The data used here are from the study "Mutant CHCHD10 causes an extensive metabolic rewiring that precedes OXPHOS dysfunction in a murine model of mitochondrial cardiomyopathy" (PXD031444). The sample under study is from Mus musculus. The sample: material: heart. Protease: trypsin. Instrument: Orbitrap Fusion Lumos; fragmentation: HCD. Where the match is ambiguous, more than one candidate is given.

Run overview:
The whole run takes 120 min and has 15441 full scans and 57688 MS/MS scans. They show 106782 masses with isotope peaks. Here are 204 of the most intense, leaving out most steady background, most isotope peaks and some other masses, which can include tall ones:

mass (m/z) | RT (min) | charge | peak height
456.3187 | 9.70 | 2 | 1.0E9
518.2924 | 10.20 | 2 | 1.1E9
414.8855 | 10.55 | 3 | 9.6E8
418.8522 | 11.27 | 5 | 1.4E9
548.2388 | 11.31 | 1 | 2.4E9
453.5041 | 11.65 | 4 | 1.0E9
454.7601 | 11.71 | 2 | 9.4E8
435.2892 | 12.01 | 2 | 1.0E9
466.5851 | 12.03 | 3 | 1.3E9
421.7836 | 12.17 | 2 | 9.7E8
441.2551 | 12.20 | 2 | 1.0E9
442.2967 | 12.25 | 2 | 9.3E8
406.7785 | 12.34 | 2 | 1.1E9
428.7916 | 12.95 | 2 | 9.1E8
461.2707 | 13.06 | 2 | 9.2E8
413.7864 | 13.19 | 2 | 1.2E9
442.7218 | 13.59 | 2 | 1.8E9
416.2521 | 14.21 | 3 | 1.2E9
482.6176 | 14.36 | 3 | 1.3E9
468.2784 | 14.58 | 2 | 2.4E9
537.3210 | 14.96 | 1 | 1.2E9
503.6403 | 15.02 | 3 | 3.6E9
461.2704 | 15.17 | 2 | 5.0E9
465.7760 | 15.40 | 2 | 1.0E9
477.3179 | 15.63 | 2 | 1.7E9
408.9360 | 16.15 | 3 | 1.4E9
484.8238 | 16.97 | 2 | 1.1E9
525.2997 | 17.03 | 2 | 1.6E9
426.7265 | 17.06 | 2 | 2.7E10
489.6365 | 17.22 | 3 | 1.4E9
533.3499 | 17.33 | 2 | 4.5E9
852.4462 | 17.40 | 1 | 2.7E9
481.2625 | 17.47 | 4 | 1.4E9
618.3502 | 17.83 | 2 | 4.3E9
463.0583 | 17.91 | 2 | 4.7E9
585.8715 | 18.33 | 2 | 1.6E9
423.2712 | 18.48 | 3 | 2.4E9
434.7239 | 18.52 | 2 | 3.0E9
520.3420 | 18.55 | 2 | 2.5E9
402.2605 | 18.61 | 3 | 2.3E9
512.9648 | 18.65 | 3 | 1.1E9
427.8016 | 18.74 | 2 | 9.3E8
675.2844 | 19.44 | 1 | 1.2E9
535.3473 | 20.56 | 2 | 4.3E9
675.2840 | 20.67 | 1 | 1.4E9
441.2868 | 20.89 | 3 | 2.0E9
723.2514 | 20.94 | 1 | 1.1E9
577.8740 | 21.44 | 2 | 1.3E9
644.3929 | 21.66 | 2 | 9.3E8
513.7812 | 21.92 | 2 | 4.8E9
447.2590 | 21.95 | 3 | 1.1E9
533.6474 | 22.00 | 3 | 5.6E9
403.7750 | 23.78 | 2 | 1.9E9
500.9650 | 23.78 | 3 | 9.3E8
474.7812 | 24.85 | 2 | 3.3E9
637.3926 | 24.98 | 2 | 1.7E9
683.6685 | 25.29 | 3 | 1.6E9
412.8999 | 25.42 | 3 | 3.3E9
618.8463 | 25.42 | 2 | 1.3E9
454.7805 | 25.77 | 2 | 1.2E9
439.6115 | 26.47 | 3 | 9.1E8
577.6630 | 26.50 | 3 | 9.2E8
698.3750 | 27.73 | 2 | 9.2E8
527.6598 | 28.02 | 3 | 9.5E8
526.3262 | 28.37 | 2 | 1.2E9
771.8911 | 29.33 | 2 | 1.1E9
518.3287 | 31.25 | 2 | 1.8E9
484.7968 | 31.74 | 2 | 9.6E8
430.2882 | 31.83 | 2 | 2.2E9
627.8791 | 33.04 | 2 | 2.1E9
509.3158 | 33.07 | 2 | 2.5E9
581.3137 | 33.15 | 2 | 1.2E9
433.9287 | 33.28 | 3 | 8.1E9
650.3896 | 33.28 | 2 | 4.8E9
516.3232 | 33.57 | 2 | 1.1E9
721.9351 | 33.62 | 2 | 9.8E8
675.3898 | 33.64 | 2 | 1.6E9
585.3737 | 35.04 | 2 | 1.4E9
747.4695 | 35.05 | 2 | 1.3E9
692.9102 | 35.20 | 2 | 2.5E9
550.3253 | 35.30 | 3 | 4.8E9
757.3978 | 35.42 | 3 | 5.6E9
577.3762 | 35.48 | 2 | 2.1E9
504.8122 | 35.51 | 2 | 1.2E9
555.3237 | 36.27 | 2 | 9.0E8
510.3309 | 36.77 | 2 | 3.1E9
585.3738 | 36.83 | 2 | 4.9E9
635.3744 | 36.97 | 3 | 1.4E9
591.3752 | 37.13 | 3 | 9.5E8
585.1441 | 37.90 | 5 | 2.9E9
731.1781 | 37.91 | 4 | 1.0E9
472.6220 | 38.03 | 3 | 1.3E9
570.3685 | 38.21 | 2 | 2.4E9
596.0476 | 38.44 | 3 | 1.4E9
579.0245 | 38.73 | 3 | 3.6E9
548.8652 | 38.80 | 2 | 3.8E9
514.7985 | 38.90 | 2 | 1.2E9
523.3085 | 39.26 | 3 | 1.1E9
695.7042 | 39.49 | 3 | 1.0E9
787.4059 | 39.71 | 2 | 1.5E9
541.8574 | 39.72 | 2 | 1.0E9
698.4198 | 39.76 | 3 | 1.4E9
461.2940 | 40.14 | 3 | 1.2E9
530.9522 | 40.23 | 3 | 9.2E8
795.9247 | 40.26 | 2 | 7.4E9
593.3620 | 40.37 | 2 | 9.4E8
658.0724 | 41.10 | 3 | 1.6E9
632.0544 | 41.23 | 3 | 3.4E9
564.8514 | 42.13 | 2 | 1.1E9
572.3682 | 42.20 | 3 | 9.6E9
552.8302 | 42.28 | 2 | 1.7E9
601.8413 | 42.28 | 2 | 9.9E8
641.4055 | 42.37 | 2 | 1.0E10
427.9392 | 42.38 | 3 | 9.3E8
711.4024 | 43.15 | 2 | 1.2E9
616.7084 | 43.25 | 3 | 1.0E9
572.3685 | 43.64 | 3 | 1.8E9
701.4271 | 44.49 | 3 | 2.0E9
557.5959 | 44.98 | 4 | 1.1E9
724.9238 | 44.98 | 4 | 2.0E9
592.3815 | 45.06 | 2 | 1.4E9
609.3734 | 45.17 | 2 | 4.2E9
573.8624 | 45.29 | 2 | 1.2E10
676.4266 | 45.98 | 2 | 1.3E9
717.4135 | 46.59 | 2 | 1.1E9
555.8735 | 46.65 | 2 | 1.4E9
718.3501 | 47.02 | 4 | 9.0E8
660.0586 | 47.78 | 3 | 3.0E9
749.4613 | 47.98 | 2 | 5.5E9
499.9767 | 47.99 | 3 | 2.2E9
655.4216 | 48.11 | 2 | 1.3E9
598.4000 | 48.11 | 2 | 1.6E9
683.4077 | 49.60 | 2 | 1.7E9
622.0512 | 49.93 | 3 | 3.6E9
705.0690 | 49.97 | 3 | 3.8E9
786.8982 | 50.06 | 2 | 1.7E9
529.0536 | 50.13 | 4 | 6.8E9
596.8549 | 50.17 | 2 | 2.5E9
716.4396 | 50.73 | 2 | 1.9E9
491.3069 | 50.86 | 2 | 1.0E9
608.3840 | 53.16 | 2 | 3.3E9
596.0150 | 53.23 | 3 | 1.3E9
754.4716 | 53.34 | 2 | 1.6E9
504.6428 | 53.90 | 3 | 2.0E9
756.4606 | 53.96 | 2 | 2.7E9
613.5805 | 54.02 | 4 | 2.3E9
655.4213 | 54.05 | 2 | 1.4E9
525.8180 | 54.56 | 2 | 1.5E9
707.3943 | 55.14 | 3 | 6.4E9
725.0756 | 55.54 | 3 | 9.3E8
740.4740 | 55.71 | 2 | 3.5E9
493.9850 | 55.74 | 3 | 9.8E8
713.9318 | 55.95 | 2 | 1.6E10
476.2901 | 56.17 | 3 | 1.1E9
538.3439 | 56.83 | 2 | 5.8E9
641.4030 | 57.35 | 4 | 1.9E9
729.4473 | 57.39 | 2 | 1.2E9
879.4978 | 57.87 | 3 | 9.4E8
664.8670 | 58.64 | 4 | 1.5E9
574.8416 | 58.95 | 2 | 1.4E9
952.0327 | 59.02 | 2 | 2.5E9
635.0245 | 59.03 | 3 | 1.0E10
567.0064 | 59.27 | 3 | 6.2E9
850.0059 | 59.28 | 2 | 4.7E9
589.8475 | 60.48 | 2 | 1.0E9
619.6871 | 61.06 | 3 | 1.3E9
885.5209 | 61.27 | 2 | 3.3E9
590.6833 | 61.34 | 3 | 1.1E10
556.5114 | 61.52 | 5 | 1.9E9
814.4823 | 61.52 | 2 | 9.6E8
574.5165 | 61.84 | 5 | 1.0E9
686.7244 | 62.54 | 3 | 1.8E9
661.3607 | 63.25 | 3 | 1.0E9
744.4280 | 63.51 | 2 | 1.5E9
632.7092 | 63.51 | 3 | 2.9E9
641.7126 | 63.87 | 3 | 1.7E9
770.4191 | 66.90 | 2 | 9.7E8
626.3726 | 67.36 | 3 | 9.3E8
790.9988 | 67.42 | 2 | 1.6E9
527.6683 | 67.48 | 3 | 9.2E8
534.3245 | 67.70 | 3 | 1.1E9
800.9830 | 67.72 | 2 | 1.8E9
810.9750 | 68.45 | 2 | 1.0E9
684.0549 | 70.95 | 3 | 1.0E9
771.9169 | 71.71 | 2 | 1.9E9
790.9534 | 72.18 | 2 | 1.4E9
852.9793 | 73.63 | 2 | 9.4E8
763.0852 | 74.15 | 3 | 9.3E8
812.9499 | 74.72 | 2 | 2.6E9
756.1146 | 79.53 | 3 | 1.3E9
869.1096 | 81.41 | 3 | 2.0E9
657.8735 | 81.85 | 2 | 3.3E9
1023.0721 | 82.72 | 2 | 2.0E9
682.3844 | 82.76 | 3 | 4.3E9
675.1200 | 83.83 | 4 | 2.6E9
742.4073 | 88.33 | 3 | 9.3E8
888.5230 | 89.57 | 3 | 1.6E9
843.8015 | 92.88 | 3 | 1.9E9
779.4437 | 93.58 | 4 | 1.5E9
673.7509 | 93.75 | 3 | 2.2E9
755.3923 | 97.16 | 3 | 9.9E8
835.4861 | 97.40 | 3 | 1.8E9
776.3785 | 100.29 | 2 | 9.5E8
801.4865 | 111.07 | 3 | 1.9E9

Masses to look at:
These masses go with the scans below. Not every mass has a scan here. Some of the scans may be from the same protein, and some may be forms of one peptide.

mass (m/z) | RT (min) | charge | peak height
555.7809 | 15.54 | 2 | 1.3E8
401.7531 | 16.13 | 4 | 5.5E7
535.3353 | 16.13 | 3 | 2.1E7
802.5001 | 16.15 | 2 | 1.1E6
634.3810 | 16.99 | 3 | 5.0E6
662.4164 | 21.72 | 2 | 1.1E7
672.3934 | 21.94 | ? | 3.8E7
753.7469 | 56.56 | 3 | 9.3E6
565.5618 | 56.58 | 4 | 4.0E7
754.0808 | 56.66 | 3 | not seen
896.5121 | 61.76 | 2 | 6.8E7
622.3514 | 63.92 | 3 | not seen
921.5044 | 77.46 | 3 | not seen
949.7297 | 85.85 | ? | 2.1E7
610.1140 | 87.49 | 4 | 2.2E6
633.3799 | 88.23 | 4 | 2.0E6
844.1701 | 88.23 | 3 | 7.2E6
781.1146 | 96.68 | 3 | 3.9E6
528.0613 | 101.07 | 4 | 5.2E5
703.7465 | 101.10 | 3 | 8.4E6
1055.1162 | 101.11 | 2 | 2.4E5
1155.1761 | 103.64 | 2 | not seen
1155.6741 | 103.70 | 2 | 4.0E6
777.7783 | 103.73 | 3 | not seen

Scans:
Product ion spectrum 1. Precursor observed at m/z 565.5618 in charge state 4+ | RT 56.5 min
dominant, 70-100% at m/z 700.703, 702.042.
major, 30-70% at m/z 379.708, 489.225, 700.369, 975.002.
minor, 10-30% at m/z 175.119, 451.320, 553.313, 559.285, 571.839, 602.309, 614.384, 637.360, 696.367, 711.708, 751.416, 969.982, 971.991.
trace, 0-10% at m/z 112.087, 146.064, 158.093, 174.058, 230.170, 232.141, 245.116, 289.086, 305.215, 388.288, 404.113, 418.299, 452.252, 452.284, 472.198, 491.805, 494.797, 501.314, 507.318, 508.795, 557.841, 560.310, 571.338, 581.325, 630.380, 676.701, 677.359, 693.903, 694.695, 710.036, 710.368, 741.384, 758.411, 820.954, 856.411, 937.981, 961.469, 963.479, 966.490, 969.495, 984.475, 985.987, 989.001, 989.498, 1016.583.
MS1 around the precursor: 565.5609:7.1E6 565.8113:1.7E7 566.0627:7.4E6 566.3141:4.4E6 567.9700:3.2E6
Putative IDs: {"[TMTpro]-FEK[TMTpro]EMIDRIPC[Carbamidomethyl]GR": "secure"}
From: 2,4-dienoyl-CoA reductase [(3E)-enoyl-CoA-producing], mitochondrial (Decr1, Q9CQ62)
Fragment assignments: 175.12: y1, 232.14: y2, 489.23: y4, 245.12: y4++, 602.31: y5, 758.41: y6, 379.71: y6++, 559.29: y9++, 560.31: y11+++, 452.28: b1, 581.33: b2, 507.32: b3++, 571.84: b4++, 637.36: b5++, 693.90: b6++, 751.42: b7++, 553.31: b8+++, 676.70: b11+++, 158.09: y1-NH3, 472.20: y4-NH3, 741.38: y6-NH3, 856.41: y7-NH3, 969.50: y8-NH3, 820.95: b8-NH3++, 112.09: immonium R-NH3, 305.22: tag ion

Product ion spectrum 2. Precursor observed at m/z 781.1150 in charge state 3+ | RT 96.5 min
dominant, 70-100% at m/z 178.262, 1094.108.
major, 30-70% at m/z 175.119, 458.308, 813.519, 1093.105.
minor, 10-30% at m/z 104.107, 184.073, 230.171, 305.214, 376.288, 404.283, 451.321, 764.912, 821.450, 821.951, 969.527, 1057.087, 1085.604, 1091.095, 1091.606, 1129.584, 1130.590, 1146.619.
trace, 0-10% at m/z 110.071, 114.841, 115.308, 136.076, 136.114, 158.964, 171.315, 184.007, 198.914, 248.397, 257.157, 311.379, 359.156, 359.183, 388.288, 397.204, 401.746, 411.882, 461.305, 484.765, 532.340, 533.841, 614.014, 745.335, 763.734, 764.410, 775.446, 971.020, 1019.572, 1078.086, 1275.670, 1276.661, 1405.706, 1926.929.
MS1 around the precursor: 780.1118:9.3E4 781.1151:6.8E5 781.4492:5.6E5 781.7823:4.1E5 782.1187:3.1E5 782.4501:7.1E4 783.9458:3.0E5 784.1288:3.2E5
Putative IDs: {"[TMTpro]-VTK[TMTpro]EEW[Dioxidation]DIIEGLIR": "probable"}
From: 2,4-dienoyl-CoA reductase [(3E)-enoyl-CoA-producing], mitochondrial (Decr1, Q9CQ62)
Fragment assignments: 175.12: y1, 458.31: y4, 813.52: y7, 1146.62: y9, 1275.67: y10, 969.53: y13++, 404.28: b1, 533.84: b4++, 764.91: b7++, 821.45: b8++, 971.02: b11++, 1129.58: y9-NH3, 376.29: a1, 775.45: precursor-NH3+++, 305.21: tag ion, 821.95: b8++ isotope, 1130.59: y9-NH3 isotope

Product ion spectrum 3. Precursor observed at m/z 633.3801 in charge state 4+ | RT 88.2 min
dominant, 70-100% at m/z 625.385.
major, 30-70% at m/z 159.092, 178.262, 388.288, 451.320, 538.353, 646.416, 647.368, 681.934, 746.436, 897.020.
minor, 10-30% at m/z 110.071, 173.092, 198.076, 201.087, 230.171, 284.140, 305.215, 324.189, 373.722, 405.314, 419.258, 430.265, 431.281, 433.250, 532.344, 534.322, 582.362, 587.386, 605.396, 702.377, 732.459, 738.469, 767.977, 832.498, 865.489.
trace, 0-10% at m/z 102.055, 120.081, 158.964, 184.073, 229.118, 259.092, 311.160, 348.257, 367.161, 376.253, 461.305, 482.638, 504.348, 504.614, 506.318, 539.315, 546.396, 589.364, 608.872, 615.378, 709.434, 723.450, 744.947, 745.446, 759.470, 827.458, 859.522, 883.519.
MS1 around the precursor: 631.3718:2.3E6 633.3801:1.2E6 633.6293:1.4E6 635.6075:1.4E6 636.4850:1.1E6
Putative IDs: {"[TMTpro]-NIDVLK[TMTpro]ATAEEISSK[TMTpro]": "secure"}
From: 2,4-dienoyl-CoA reductase [(3E)-enoyl-CoA-producing], mitochondrial (Decr1, Q9CQ62)
Fragment assignments: 451.32: y1, 538.35: y2, 625.39: y3, 738.47: y4, 419.26: b1, 532.34: b2, 647.37: b3, 746.44: b4, 859.52: b5, 646.42: b6++, 681.93: b7++, 732.46: b8++, 767.98: b9++, 832.50: b10++, 897.02: b11++, 723.45: b8-H2O++, 759.47: b9-NH3++, 504.35: a2, 173.09: internal AT, 201.09: internal AE, 229.12: internal ID, 259.09: internal EE, 546.40: internal LK[TMTpro], 587.39: internal K[TMTpro]AT-H2O, 605.40: internal K[TMTpro]AT, 102.06: immonium E, 305.22: tag ion

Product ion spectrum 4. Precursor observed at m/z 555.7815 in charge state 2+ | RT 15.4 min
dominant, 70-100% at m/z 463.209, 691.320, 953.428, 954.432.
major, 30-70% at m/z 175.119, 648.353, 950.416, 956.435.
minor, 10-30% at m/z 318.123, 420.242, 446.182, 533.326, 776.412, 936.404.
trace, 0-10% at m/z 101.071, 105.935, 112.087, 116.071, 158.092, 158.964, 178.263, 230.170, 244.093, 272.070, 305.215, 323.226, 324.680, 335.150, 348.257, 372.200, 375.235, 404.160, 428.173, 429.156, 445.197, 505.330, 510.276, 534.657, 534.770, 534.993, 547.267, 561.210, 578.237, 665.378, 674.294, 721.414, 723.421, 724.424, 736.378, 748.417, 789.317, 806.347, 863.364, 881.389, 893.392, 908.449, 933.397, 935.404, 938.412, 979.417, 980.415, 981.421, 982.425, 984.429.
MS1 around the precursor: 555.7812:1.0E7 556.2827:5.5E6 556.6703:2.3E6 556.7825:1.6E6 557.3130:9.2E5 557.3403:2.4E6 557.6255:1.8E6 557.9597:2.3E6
Putative IDs: {"[TMTpro]-DIDGAC[Carbamidomethyl]R": "favoured"}
Fragment assignments: 175.12: y1, 335.15: y2, 463.21: y4, 578.24: y5, 691.32: y6, 420.24: b1, 533.33: b2, 648.35: b3, 776.41: b5, 158.09: y1-NH3, 318.12: y2-NH3, 445.20: y4-H2O, 446.18: y4-NH3, 561.21: y5-NH3, 674.29: y6-NH3, 505.33: a2, 748.42: a5, 547.27: precursor-NH3++, 244.09: internal DGA, 112.09: immonium R-NH3, 305.22: tag ion

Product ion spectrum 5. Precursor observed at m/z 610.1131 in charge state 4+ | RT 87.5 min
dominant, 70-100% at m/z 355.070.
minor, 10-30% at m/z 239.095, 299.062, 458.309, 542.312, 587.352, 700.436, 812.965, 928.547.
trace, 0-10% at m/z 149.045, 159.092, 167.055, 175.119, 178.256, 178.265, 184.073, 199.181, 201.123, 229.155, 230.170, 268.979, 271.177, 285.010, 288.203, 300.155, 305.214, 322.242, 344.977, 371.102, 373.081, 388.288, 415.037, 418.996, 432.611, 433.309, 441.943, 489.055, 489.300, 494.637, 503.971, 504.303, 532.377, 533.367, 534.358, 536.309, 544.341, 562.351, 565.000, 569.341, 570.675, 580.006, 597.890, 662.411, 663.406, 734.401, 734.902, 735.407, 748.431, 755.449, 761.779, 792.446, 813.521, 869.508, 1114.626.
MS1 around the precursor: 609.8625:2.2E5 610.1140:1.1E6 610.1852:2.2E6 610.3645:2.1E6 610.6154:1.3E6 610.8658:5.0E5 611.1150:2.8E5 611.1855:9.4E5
Relative to scan 2, the neutral mass is about 96.10 Da heavier. Shared peaks include scan 2's y1, y4 and y7. Shifted by that mass, divided by the ion's charge: that scan's b7++ to 812.97 (b8++ here), b8++ to 869.51 (b9++ here).
Putative IDs: {"K[TMTpro]VTK[TMTpro]EEWDIIEGLIR": "uncertain", "[TMTpro]-KVTK[TMTpro]EEWDIIEGLIR": "uncertain"}
The fragments leave the site open.
From: 2,4-dienoyl-CoA reductase [(3E)-enoyl-CoA-producing], mitochondrial (Decr1, Q9CQ62)
Fragment assignments for the first candidate: 175.12: y1, 288.20: y2, 458.31: y4, 587.35: y5, 700.44: y6, 813.52: y7, 928.55: y8, 1114.63: y9, 532.38: b2, 533.37: b4++, 597.89: b5++, 662.41: b6++, 441.94: b6+++, 755.45: b7++, 503.97: b7+++, 812.97: b8++, 542.31: b8+++, 869.51: b9++, 580.01: b9+++, 271.18: y2-NH3, 569.34: y5-H2O, 201.12: internal VT, 300.16: internal IEG, 534.36: internal TK[TMTpro], 544.34: internal K[TMTpro]E-H2O, 562.35: internal K[TMTpro]E, 792.45: internal TK[TMTpro]EE, 159.09: immonium W, 305.21: tag ion, 504.30: b7+++ isotope

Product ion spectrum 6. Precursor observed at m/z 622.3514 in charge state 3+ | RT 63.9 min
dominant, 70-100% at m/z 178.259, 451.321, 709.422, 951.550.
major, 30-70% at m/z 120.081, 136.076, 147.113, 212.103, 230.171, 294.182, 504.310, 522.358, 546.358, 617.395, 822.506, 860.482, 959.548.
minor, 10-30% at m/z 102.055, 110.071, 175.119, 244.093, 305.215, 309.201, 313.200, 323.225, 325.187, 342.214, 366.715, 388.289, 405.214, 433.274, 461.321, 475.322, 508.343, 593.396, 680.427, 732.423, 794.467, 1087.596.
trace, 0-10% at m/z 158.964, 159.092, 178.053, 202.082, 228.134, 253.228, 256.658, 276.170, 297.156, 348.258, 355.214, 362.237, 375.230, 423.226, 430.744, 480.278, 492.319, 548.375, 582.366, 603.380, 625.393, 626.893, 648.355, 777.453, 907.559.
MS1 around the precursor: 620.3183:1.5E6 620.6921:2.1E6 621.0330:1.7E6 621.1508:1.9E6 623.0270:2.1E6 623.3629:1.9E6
Putative IDs: unknown

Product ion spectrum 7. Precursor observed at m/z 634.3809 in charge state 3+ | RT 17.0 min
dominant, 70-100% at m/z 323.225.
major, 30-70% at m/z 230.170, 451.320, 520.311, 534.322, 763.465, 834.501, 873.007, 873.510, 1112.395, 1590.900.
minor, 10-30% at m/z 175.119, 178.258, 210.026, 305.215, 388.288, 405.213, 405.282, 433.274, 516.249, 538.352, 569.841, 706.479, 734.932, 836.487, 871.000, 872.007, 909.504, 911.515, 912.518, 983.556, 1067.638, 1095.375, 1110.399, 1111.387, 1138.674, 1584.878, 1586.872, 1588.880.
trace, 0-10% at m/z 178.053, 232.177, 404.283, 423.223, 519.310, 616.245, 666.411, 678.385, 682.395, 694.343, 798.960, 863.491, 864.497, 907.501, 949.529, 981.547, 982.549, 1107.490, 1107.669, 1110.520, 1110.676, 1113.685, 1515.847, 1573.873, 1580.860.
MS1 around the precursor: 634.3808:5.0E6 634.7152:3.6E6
Putative IDs: {"[TMTpro]-QSK[TMTpro]DAPQSK[TMTpro]": "secure"}
From: 2,4-dienoyl-CoA reductase [(3E)-enoyl-CoA-producing], mitochondrial (Decr1, Q9CQ62)
Fragment assignments: 451.32: y1, 538.35: y2, 666.41: y3, 763.47: y4, 834.50: y5, 949.53: y6, 734.93: y8++, 433.27: b1, 520.31: b2, 1067.64: b4, 534.32: b4++, 1138.67: b5, 569.84: b5++, 682.40: b7++, 405.28: a1, 1110.68: a5, 305.22: tag ion

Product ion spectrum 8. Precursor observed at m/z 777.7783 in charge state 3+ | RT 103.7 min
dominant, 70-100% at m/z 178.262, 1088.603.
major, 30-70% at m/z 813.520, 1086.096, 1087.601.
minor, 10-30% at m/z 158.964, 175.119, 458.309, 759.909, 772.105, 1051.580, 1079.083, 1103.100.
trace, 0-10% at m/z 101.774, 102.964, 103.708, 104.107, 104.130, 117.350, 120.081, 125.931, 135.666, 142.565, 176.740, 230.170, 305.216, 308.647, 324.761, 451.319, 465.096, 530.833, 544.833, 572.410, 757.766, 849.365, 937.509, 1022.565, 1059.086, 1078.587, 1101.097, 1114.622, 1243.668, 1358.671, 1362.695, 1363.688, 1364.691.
Putative IDs: {"[TMTpro]-VTK[TMTpro]EEWDIIEGLIR plus a sodium ion in place of a proton (+21.982 Da), site not determined": "uncertain"}
From: 2,4-dienoyl-CoA reductase [(3E)-enoyl-CoA-producing], mitochondrial (Decr1, Q9CQ62), if the peptide is right
Fragment assignments: 175.12: y1, 458.31: y4, 813.52: y7, 1114.62: y9, 1243.67: y10, 544.83: b4++, 759.91: b7++, 937.51: b10++, 1022.57: b12++, 772.11: precursor-NH3+++, 305.22: tag ion

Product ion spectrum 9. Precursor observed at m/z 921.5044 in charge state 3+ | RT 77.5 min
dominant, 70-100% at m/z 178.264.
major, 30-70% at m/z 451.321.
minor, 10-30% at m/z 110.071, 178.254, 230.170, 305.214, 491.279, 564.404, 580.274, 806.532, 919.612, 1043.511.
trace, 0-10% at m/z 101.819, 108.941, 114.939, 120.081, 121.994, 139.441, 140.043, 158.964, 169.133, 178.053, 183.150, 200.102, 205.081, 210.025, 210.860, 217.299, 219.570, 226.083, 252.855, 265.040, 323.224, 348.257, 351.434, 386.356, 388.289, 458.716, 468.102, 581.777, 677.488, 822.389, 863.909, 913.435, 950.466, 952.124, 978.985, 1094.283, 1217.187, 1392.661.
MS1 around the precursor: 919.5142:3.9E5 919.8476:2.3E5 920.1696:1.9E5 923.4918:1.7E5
Putative IDs: {"[TMTpro]-C[Carbamidomethyl]DVRDPDMVHNTVLELIK[TMTpro]": "secure"}
From: 2,4-dienoyl-CoA reductase [(3E)-enoyl-CoA-producing], mitochondrial (Decr1, Q9CQ62)
Fragment assignments: 451.32: y1, 564.40: y2, 677.49: y3, 806.53: y4, 919.61: y5, 580.27: b2, 950.47: b5, 581.78: b7++, 1392.66: b9, 822.39: b11++, 978.99: b14++, 1043.51: b15++, 863.91: b12-H2O++, 913.44: b13-H2O++, 110.07: immonium H, 305.21: tag ion

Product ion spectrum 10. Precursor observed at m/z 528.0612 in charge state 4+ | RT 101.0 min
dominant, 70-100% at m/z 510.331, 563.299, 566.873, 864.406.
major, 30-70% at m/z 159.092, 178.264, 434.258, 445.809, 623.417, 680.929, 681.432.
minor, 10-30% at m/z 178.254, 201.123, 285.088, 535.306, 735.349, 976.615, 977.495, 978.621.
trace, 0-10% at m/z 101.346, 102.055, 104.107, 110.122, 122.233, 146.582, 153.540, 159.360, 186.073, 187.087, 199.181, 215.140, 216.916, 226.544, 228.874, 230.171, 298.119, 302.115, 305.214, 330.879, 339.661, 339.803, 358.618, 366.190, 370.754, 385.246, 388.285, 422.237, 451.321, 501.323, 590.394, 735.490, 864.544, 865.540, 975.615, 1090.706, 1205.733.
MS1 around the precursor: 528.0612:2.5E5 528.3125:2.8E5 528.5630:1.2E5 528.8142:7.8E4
Putative IDs: {"[TMTpro]-EEWDIIEGLIRK[TMTpro]": "secure"}
From: 2,4-dienoyl-CoA reductase [(3E)-enoyl-CoA-producing], mitochondrial (Decr1, Q9CQ62)
Fragment assignments: 451.32: y1, 445.81: y5++, 510.33: y6++, 566.87: y7++, 623.42: y8++, 680.93: y9++, 434.26: b1, 563.30: b2, 864.41: b4, 977.50: b5, 590.39: y2-NH3, 501.32: y6-H2O++, 535.31: a2, 302.12: internal WD, 102.06: immonium E, 159.09: immonium W, 305.21: tag ion, 681.43: y9++ isotope

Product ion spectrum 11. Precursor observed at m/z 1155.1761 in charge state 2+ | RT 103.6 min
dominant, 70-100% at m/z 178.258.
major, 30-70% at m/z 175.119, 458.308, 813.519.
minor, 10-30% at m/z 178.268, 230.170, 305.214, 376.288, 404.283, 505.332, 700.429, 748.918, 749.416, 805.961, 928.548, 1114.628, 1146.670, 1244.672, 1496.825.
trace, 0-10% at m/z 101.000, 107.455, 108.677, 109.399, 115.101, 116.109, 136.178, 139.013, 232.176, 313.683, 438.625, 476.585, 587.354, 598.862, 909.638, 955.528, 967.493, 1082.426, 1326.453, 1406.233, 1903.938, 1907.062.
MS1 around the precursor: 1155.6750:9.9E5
Compared with scan 2, this peptide measures about 31.99 Da lighter. Shared peaks include that scan's b1, y1, y4 and y7. Shifted by that mass, divided by the ion's charge: that scan's b7++ to 748.92, y9 to 1114.63.
Putative IDs: {"[TMTpro]-VTK[TMTpro]EEWDIIEGLIR": "secure"}
From: 2,4-dienoyl-CoA reductase [(3E)-enoyl-CoA-producing], mitochondrial (Decr1, Q9CQ62)
Fragment assignments: 175.12: y1, 458.31: y4, 587.35: y5, 700.43: y6, 813.52: y7, 928.55: y8, 1114.63: y9, 404.28: b1, 505.33: b2, 1496.83: b7, 748.92: b7++, 376.29: a1, 909.64: a3, 1146.67: precursor-NH3++, 305.21: tag ion, 749.42: b7++ isotope

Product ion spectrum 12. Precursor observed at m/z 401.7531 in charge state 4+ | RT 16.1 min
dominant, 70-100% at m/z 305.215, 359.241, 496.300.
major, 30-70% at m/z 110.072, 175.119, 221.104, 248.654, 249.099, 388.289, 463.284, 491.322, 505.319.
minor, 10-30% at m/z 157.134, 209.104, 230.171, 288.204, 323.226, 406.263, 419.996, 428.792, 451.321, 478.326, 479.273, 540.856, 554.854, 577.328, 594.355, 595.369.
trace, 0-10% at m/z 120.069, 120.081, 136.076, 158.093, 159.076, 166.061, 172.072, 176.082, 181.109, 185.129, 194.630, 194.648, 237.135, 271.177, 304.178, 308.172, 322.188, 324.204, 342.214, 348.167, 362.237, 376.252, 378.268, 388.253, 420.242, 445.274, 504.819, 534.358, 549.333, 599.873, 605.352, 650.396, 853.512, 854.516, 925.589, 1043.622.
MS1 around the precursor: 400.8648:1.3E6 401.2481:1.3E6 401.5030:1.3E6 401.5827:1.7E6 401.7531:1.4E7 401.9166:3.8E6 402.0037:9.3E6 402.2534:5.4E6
Putative IDs: {"[TMTpro]-TGNK[TMTpro]VHAIR": "secure"}
From: 2,4-dienoyl-CoA reductase [(3E)-enoyl-CoA-producing], mitochondrial (Decr1, Q9CQ62)
Fragment assignments: 175.12: y1, 288.20: y2, 359.24: y3, 496.30: y4, 248.65: y4++, 595.37: y5, 599.87: y8++, 406.26: b1, 463.28: b2, 577.33: b3, 505.32: b4++, 554.85: b5++, 158.09: y1-NH3, 271.18: y2-NH3, 342.21: y3-NH3, 479.27: y4-NH3, 445.27: b2-H2O, 378.27: a1, 549.33: a3, 157.13: internal AI-CO, 172.07: internal GN, 181.11: internal HA-CO, 185.13: internal AI, 209.10: internal HA, 237.14: internal VH, 308.17: internal VHA, 322.19: internal HAI, 110.07: immonium H, 305.22: tag ion

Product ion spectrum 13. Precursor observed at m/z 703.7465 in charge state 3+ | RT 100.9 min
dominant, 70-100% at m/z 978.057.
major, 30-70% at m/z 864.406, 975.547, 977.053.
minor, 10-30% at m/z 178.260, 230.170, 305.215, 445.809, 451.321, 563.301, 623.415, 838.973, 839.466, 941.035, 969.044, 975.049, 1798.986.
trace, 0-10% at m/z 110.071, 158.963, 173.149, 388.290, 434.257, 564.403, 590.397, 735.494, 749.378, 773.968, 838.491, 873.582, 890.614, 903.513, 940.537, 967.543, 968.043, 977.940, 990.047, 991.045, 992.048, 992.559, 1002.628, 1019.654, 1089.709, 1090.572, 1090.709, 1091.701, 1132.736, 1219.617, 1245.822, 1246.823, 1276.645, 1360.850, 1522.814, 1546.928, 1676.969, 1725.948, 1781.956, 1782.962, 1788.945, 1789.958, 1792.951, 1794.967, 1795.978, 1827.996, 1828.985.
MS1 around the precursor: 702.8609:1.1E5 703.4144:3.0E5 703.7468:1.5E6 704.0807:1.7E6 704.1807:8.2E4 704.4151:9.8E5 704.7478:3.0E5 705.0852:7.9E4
The same neutral mass as scan 10, at another charge and at about the same time. Shared peaks include scan 10's b1, b2, b4, y1, y5++ and y8++.
Putative IDs: {"[TMTpro]-EEWDIIEGLIRK[TMTpro]": "secure"}
From: 2,4-dienoyl-CoA reductase [(3E)-enoyl-CoA-producing], mitochondrial (Decr1, Q9CQ62)
Fragment assignments: 451.32: y1, 890.61: y5, 445.81: y5++, 1019.65: y6, 1132.74: y7, 1245.82: y8, 623.42: y8++, 1360.85: y9, 1546.93: y10, 773.97: y10++, 838.49: y11++, 434.26: b1, 563.30: b2, 749.38: b3, 864.41: b4, 1090.57: b6, 1219.62: b7, 1276.65: b8, 590.40: y2-NH3, 873.58: y5-NH3, 1002.63: y6-NH3, 305.22: tag ion, 1246.82: y8 isotope

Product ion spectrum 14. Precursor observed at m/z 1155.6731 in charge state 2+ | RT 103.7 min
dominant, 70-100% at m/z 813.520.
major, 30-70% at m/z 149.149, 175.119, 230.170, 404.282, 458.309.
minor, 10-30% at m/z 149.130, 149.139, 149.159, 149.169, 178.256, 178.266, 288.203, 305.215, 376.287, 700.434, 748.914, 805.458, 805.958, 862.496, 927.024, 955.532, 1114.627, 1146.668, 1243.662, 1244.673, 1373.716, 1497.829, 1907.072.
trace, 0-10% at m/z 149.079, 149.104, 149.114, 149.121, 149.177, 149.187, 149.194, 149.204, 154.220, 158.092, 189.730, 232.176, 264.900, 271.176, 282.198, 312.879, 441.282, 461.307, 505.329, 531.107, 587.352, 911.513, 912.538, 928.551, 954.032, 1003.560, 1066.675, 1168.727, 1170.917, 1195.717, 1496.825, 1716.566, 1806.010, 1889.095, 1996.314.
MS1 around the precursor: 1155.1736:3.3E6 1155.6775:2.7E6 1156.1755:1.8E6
Putative IDs: {"[TMTpro]-VTK[TMTpro]EEWDIIEGLIR with an M+1 precursor": "secure"}
From: 2,4-dienoyl-CoA reductase [(3E)-enoyl-CoA-producing], mitochondrial (Decr1, Q9CQ62)
Fragment assignments: 175.12: y1, 288.20: y2, 458.31: y4, 587.35: y5, 700.43: y6, 813.52: y7, 928.55: y8, 1114.63: y9, 1243.66: y10, 404.28: b1, 505.33: b2, 1066.68: b4, 1195.72: b5, 1496.83: b7, 748.91: b7++, 805.46: b8++, 158.09: y1-NH3, 271.18: y2-NH3, 441.28: y4-NH3, 911.51: y8-NH3, 376.29: a1, 1146.67: precursor-NH3++, 305.22: tag ion, 805.96: b8++ isotope, 1244.67: y10 isotope, 1497.83: b7 isotope

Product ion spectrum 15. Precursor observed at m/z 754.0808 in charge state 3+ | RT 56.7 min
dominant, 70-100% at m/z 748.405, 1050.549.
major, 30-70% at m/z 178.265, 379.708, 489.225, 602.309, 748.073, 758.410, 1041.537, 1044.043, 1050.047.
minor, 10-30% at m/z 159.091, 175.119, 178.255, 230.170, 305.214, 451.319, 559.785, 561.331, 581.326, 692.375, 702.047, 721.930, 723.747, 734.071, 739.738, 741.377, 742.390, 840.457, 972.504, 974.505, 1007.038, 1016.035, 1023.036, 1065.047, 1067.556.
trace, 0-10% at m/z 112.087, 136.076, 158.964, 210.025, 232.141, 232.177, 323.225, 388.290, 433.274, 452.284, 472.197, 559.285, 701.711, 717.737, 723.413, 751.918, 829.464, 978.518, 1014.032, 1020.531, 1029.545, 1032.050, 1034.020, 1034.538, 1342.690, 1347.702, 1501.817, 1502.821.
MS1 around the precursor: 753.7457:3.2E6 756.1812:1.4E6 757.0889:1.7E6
Putative IDs: {"[TMTpro]-FEK[TMTpro]EMIDRIPC[Carbamidomethyl]GR with an M+1 precursor": "secure"}
From: 2,4-dienoyl-CoA reductase [(3E)-enoyl-CoA-producing], mitochondrial (Decr1, Q9CQ62)
Fragment assignments: 175.12: y1, 232.14: y2, 489.23: y4, 602.31: y5, 758.41: y6, 379.71: y6++, 559.29: y9++, 452.28: b1, 581.33: b2, 1501.82: b7, 829.46: b8++, 472.20: y4-NH3, 741.38: y6-NH3, 1034.54: b12-NH3++, 748.07: precursor-NH3+++, 112.09: immonium R-NH3, 305.21: tag ion, 559.79: y9++ isotope, 748.41: precursor-NH3+++ isotope, 1502.82: b7 isotope

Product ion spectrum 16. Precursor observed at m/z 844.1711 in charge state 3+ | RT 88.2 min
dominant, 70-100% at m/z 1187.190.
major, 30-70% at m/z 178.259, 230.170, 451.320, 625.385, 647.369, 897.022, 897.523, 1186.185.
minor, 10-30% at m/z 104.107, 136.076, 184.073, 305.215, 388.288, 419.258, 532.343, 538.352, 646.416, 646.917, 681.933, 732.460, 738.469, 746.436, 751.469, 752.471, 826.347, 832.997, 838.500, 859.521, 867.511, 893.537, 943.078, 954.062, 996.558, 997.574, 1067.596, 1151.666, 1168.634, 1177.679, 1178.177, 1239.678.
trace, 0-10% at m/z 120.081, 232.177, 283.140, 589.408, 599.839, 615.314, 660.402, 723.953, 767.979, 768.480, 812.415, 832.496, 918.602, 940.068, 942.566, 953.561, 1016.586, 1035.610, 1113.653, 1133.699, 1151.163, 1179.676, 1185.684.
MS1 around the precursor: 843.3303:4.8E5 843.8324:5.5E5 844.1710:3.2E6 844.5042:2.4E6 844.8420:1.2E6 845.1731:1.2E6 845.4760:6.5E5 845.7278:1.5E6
The same neutral mass as scan 3, in a different charge state and at about the same time. Recurring here: scan 3's b8++, b9++, b10++, b11++, y1, y2, y3 and y4.
Putative IDs: {"[TMTpro]-NIDVLK[TMTpro]ATAEEISSK[TMTpro]": "secure"}
From: 2,4-dienoyl-CoA reductase [(3E)-enoyl-CoA-producing], mitochondrial (Decr1, Q9CQ62)
Fragment assignments: 451.32: y1, 538.35: y2, 625.39: y3, 738.47: y4, 867.51: y5, 996.56: y6, 1067.60: y7, 1168.63: y8, 1239.68: y9, 942.57: y12++, 419.26: b1, 532.34: b2, 647.37: b3, 746.44: b4, 859.52: b5, 646.42: b6++, 681.93: b7++, 732.46: b8++, 767.98: b9++, 832.50: b10++, 897.02: b11++, 953.56: b12++, 723.95: b8-NH3++, 838.50: precursor-NH3+++, 305.22: tag ion, 646.92: b6++ isotope, 768.48: b9++ isotope, 833.00: b10++ isotope, 897.52: b11++ isotope, 954.06: b12++ isotope

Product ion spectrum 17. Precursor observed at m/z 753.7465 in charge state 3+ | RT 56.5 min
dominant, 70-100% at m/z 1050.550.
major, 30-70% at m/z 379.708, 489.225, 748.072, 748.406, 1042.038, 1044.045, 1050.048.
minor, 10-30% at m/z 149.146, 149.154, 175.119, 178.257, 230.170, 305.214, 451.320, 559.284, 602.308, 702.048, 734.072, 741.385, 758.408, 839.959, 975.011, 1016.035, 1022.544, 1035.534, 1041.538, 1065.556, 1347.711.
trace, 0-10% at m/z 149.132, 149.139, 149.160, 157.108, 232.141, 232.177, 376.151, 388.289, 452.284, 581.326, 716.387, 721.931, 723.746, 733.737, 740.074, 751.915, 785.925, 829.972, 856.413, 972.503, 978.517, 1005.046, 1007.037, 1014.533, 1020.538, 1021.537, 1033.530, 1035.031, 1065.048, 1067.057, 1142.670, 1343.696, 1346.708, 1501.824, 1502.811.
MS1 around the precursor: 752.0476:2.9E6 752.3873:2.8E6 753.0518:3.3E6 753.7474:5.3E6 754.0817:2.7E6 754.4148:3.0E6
Same neutral mass as scan 1, at another charge and at about the same time. The peaks in common include that scan's b2, y1, y2, y4, y5, y6, y6++ and y9++.
Putative IDs: {"[TMTpro]-FEK[TMTpro]EMIDRIPC[Carbamidomethyl]GR": "secure"}
From: 2,4-dienoyl-CoA reductase [(3E)-enoyl-CoA-producing], mitochondrial (Decr1, Q9CQ62)
Fragment assignments: 175.12: y1, 232.14: y2, 489.23: y4, 602.31: y5, 758.41: y6, 379.71: y6++, 559.28: y9++, 839.96: y11++, 452.28: b1, 581.33: b2, 1142.67: b4, 1501.82: b7, 157.11: y1-H2O, 741.39: y6-NH3, 856.41: y7-NH3, 748.07: precursor-NH3+++, 305.21: tag ion, 748.41: precursor-NH3+++ isotope

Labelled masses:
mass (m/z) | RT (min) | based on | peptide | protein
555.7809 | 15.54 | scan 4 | [TMTpro]-DIDGAC[Carbamidomethyl]R (uncertain) | -
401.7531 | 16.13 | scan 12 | [TMTpro]-TGNK[TMTpro]VHAIR | Decr1
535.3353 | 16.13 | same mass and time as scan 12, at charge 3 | [TMTpro]-TGNK[TMTpro]VHAIR | Decr1
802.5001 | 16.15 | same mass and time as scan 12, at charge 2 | [TMTpro]-TGNK[TMTpro]VHAIR | Decr1
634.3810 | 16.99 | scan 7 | [TMTpro]-QSK[TMTpro]DAPQSK[TMTpro] | Decr1
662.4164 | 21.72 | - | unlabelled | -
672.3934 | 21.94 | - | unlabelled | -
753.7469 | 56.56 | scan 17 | [TMTpro]-FEK[TMTpro]EMIDRIPC[Carbamidomethyl]GR | Decr1
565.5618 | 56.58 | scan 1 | [TMTpro]-FEK[TMTpro]EMIDRIPC[Carbamidomethyl]GR | Decr1
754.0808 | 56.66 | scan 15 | [TMTpro]-FEK[TMTpro]EMIDRIPC[Carbamidomethyl]GR with an M+1 precursor | Decr1
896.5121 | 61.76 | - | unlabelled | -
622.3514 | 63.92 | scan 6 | unlabelled | -
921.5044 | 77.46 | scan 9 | [TMTpro]-C[Carbamidomethyl]DVRDPDMVHNTVLELIK[TMTpro] | Decr1
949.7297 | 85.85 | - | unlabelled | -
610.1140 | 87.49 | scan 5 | K[TMTpro]VTK[TMTpro]EEWDIIEGLIR (site uncertain) | Decr1
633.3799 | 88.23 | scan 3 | [TMTpro]-NIDVLK[TMTpro]ATAEEISSK[TMTpro] | Decr1
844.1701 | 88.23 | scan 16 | [TMTpro]-NIDVLK[TMTpro]ATAEEISSK[TMTpro] | Decr1
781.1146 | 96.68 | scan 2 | [TMTpro]-VTK[TMTpro]EEW[Dioxidation]DIIEGLIR | Decr1
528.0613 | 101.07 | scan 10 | [TMTpro]-EEWDIIEGLIRK[TMTpro] | Decr1
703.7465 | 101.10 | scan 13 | [TMTpro]-EEWDIIEGLIRK[TMTpro] | Decr1
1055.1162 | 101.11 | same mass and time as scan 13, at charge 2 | [TMTpro]-EEWDIIEGLIRK[TMTpro] | Decr1
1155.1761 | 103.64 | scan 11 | [TMTpro]-VTK[TMTpro]EEWDIIEGLIR | Decr1
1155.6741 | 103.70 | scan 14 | [TMTpro]-VTK[TMTpro]EEWDIIEGLIR with an M+1 precursor | Decr1
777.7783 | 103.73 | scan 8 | [TMTpro]-VTK[TMTpro]EEWDIIEGLIR plus a sodium ion in place of a proton (+21.982 Da), site not determined (only a guess) | Decr1, if the peptide is right

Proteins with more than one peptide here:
- Scans 1, 2, 3, 5, 7, 9, 10, 11, 12, 13, 14, 15, 16 and 17: 8 peptides of 2,4-dienoyl-CoA reductase [(3E)-enoyl-CoA-producing], mitochondrial (Decr1, Q9CQ62). These scans cover residues 34-42, 92-133, 258-270 and 316-331 of its 335 residues. Scan 8 may belong here too.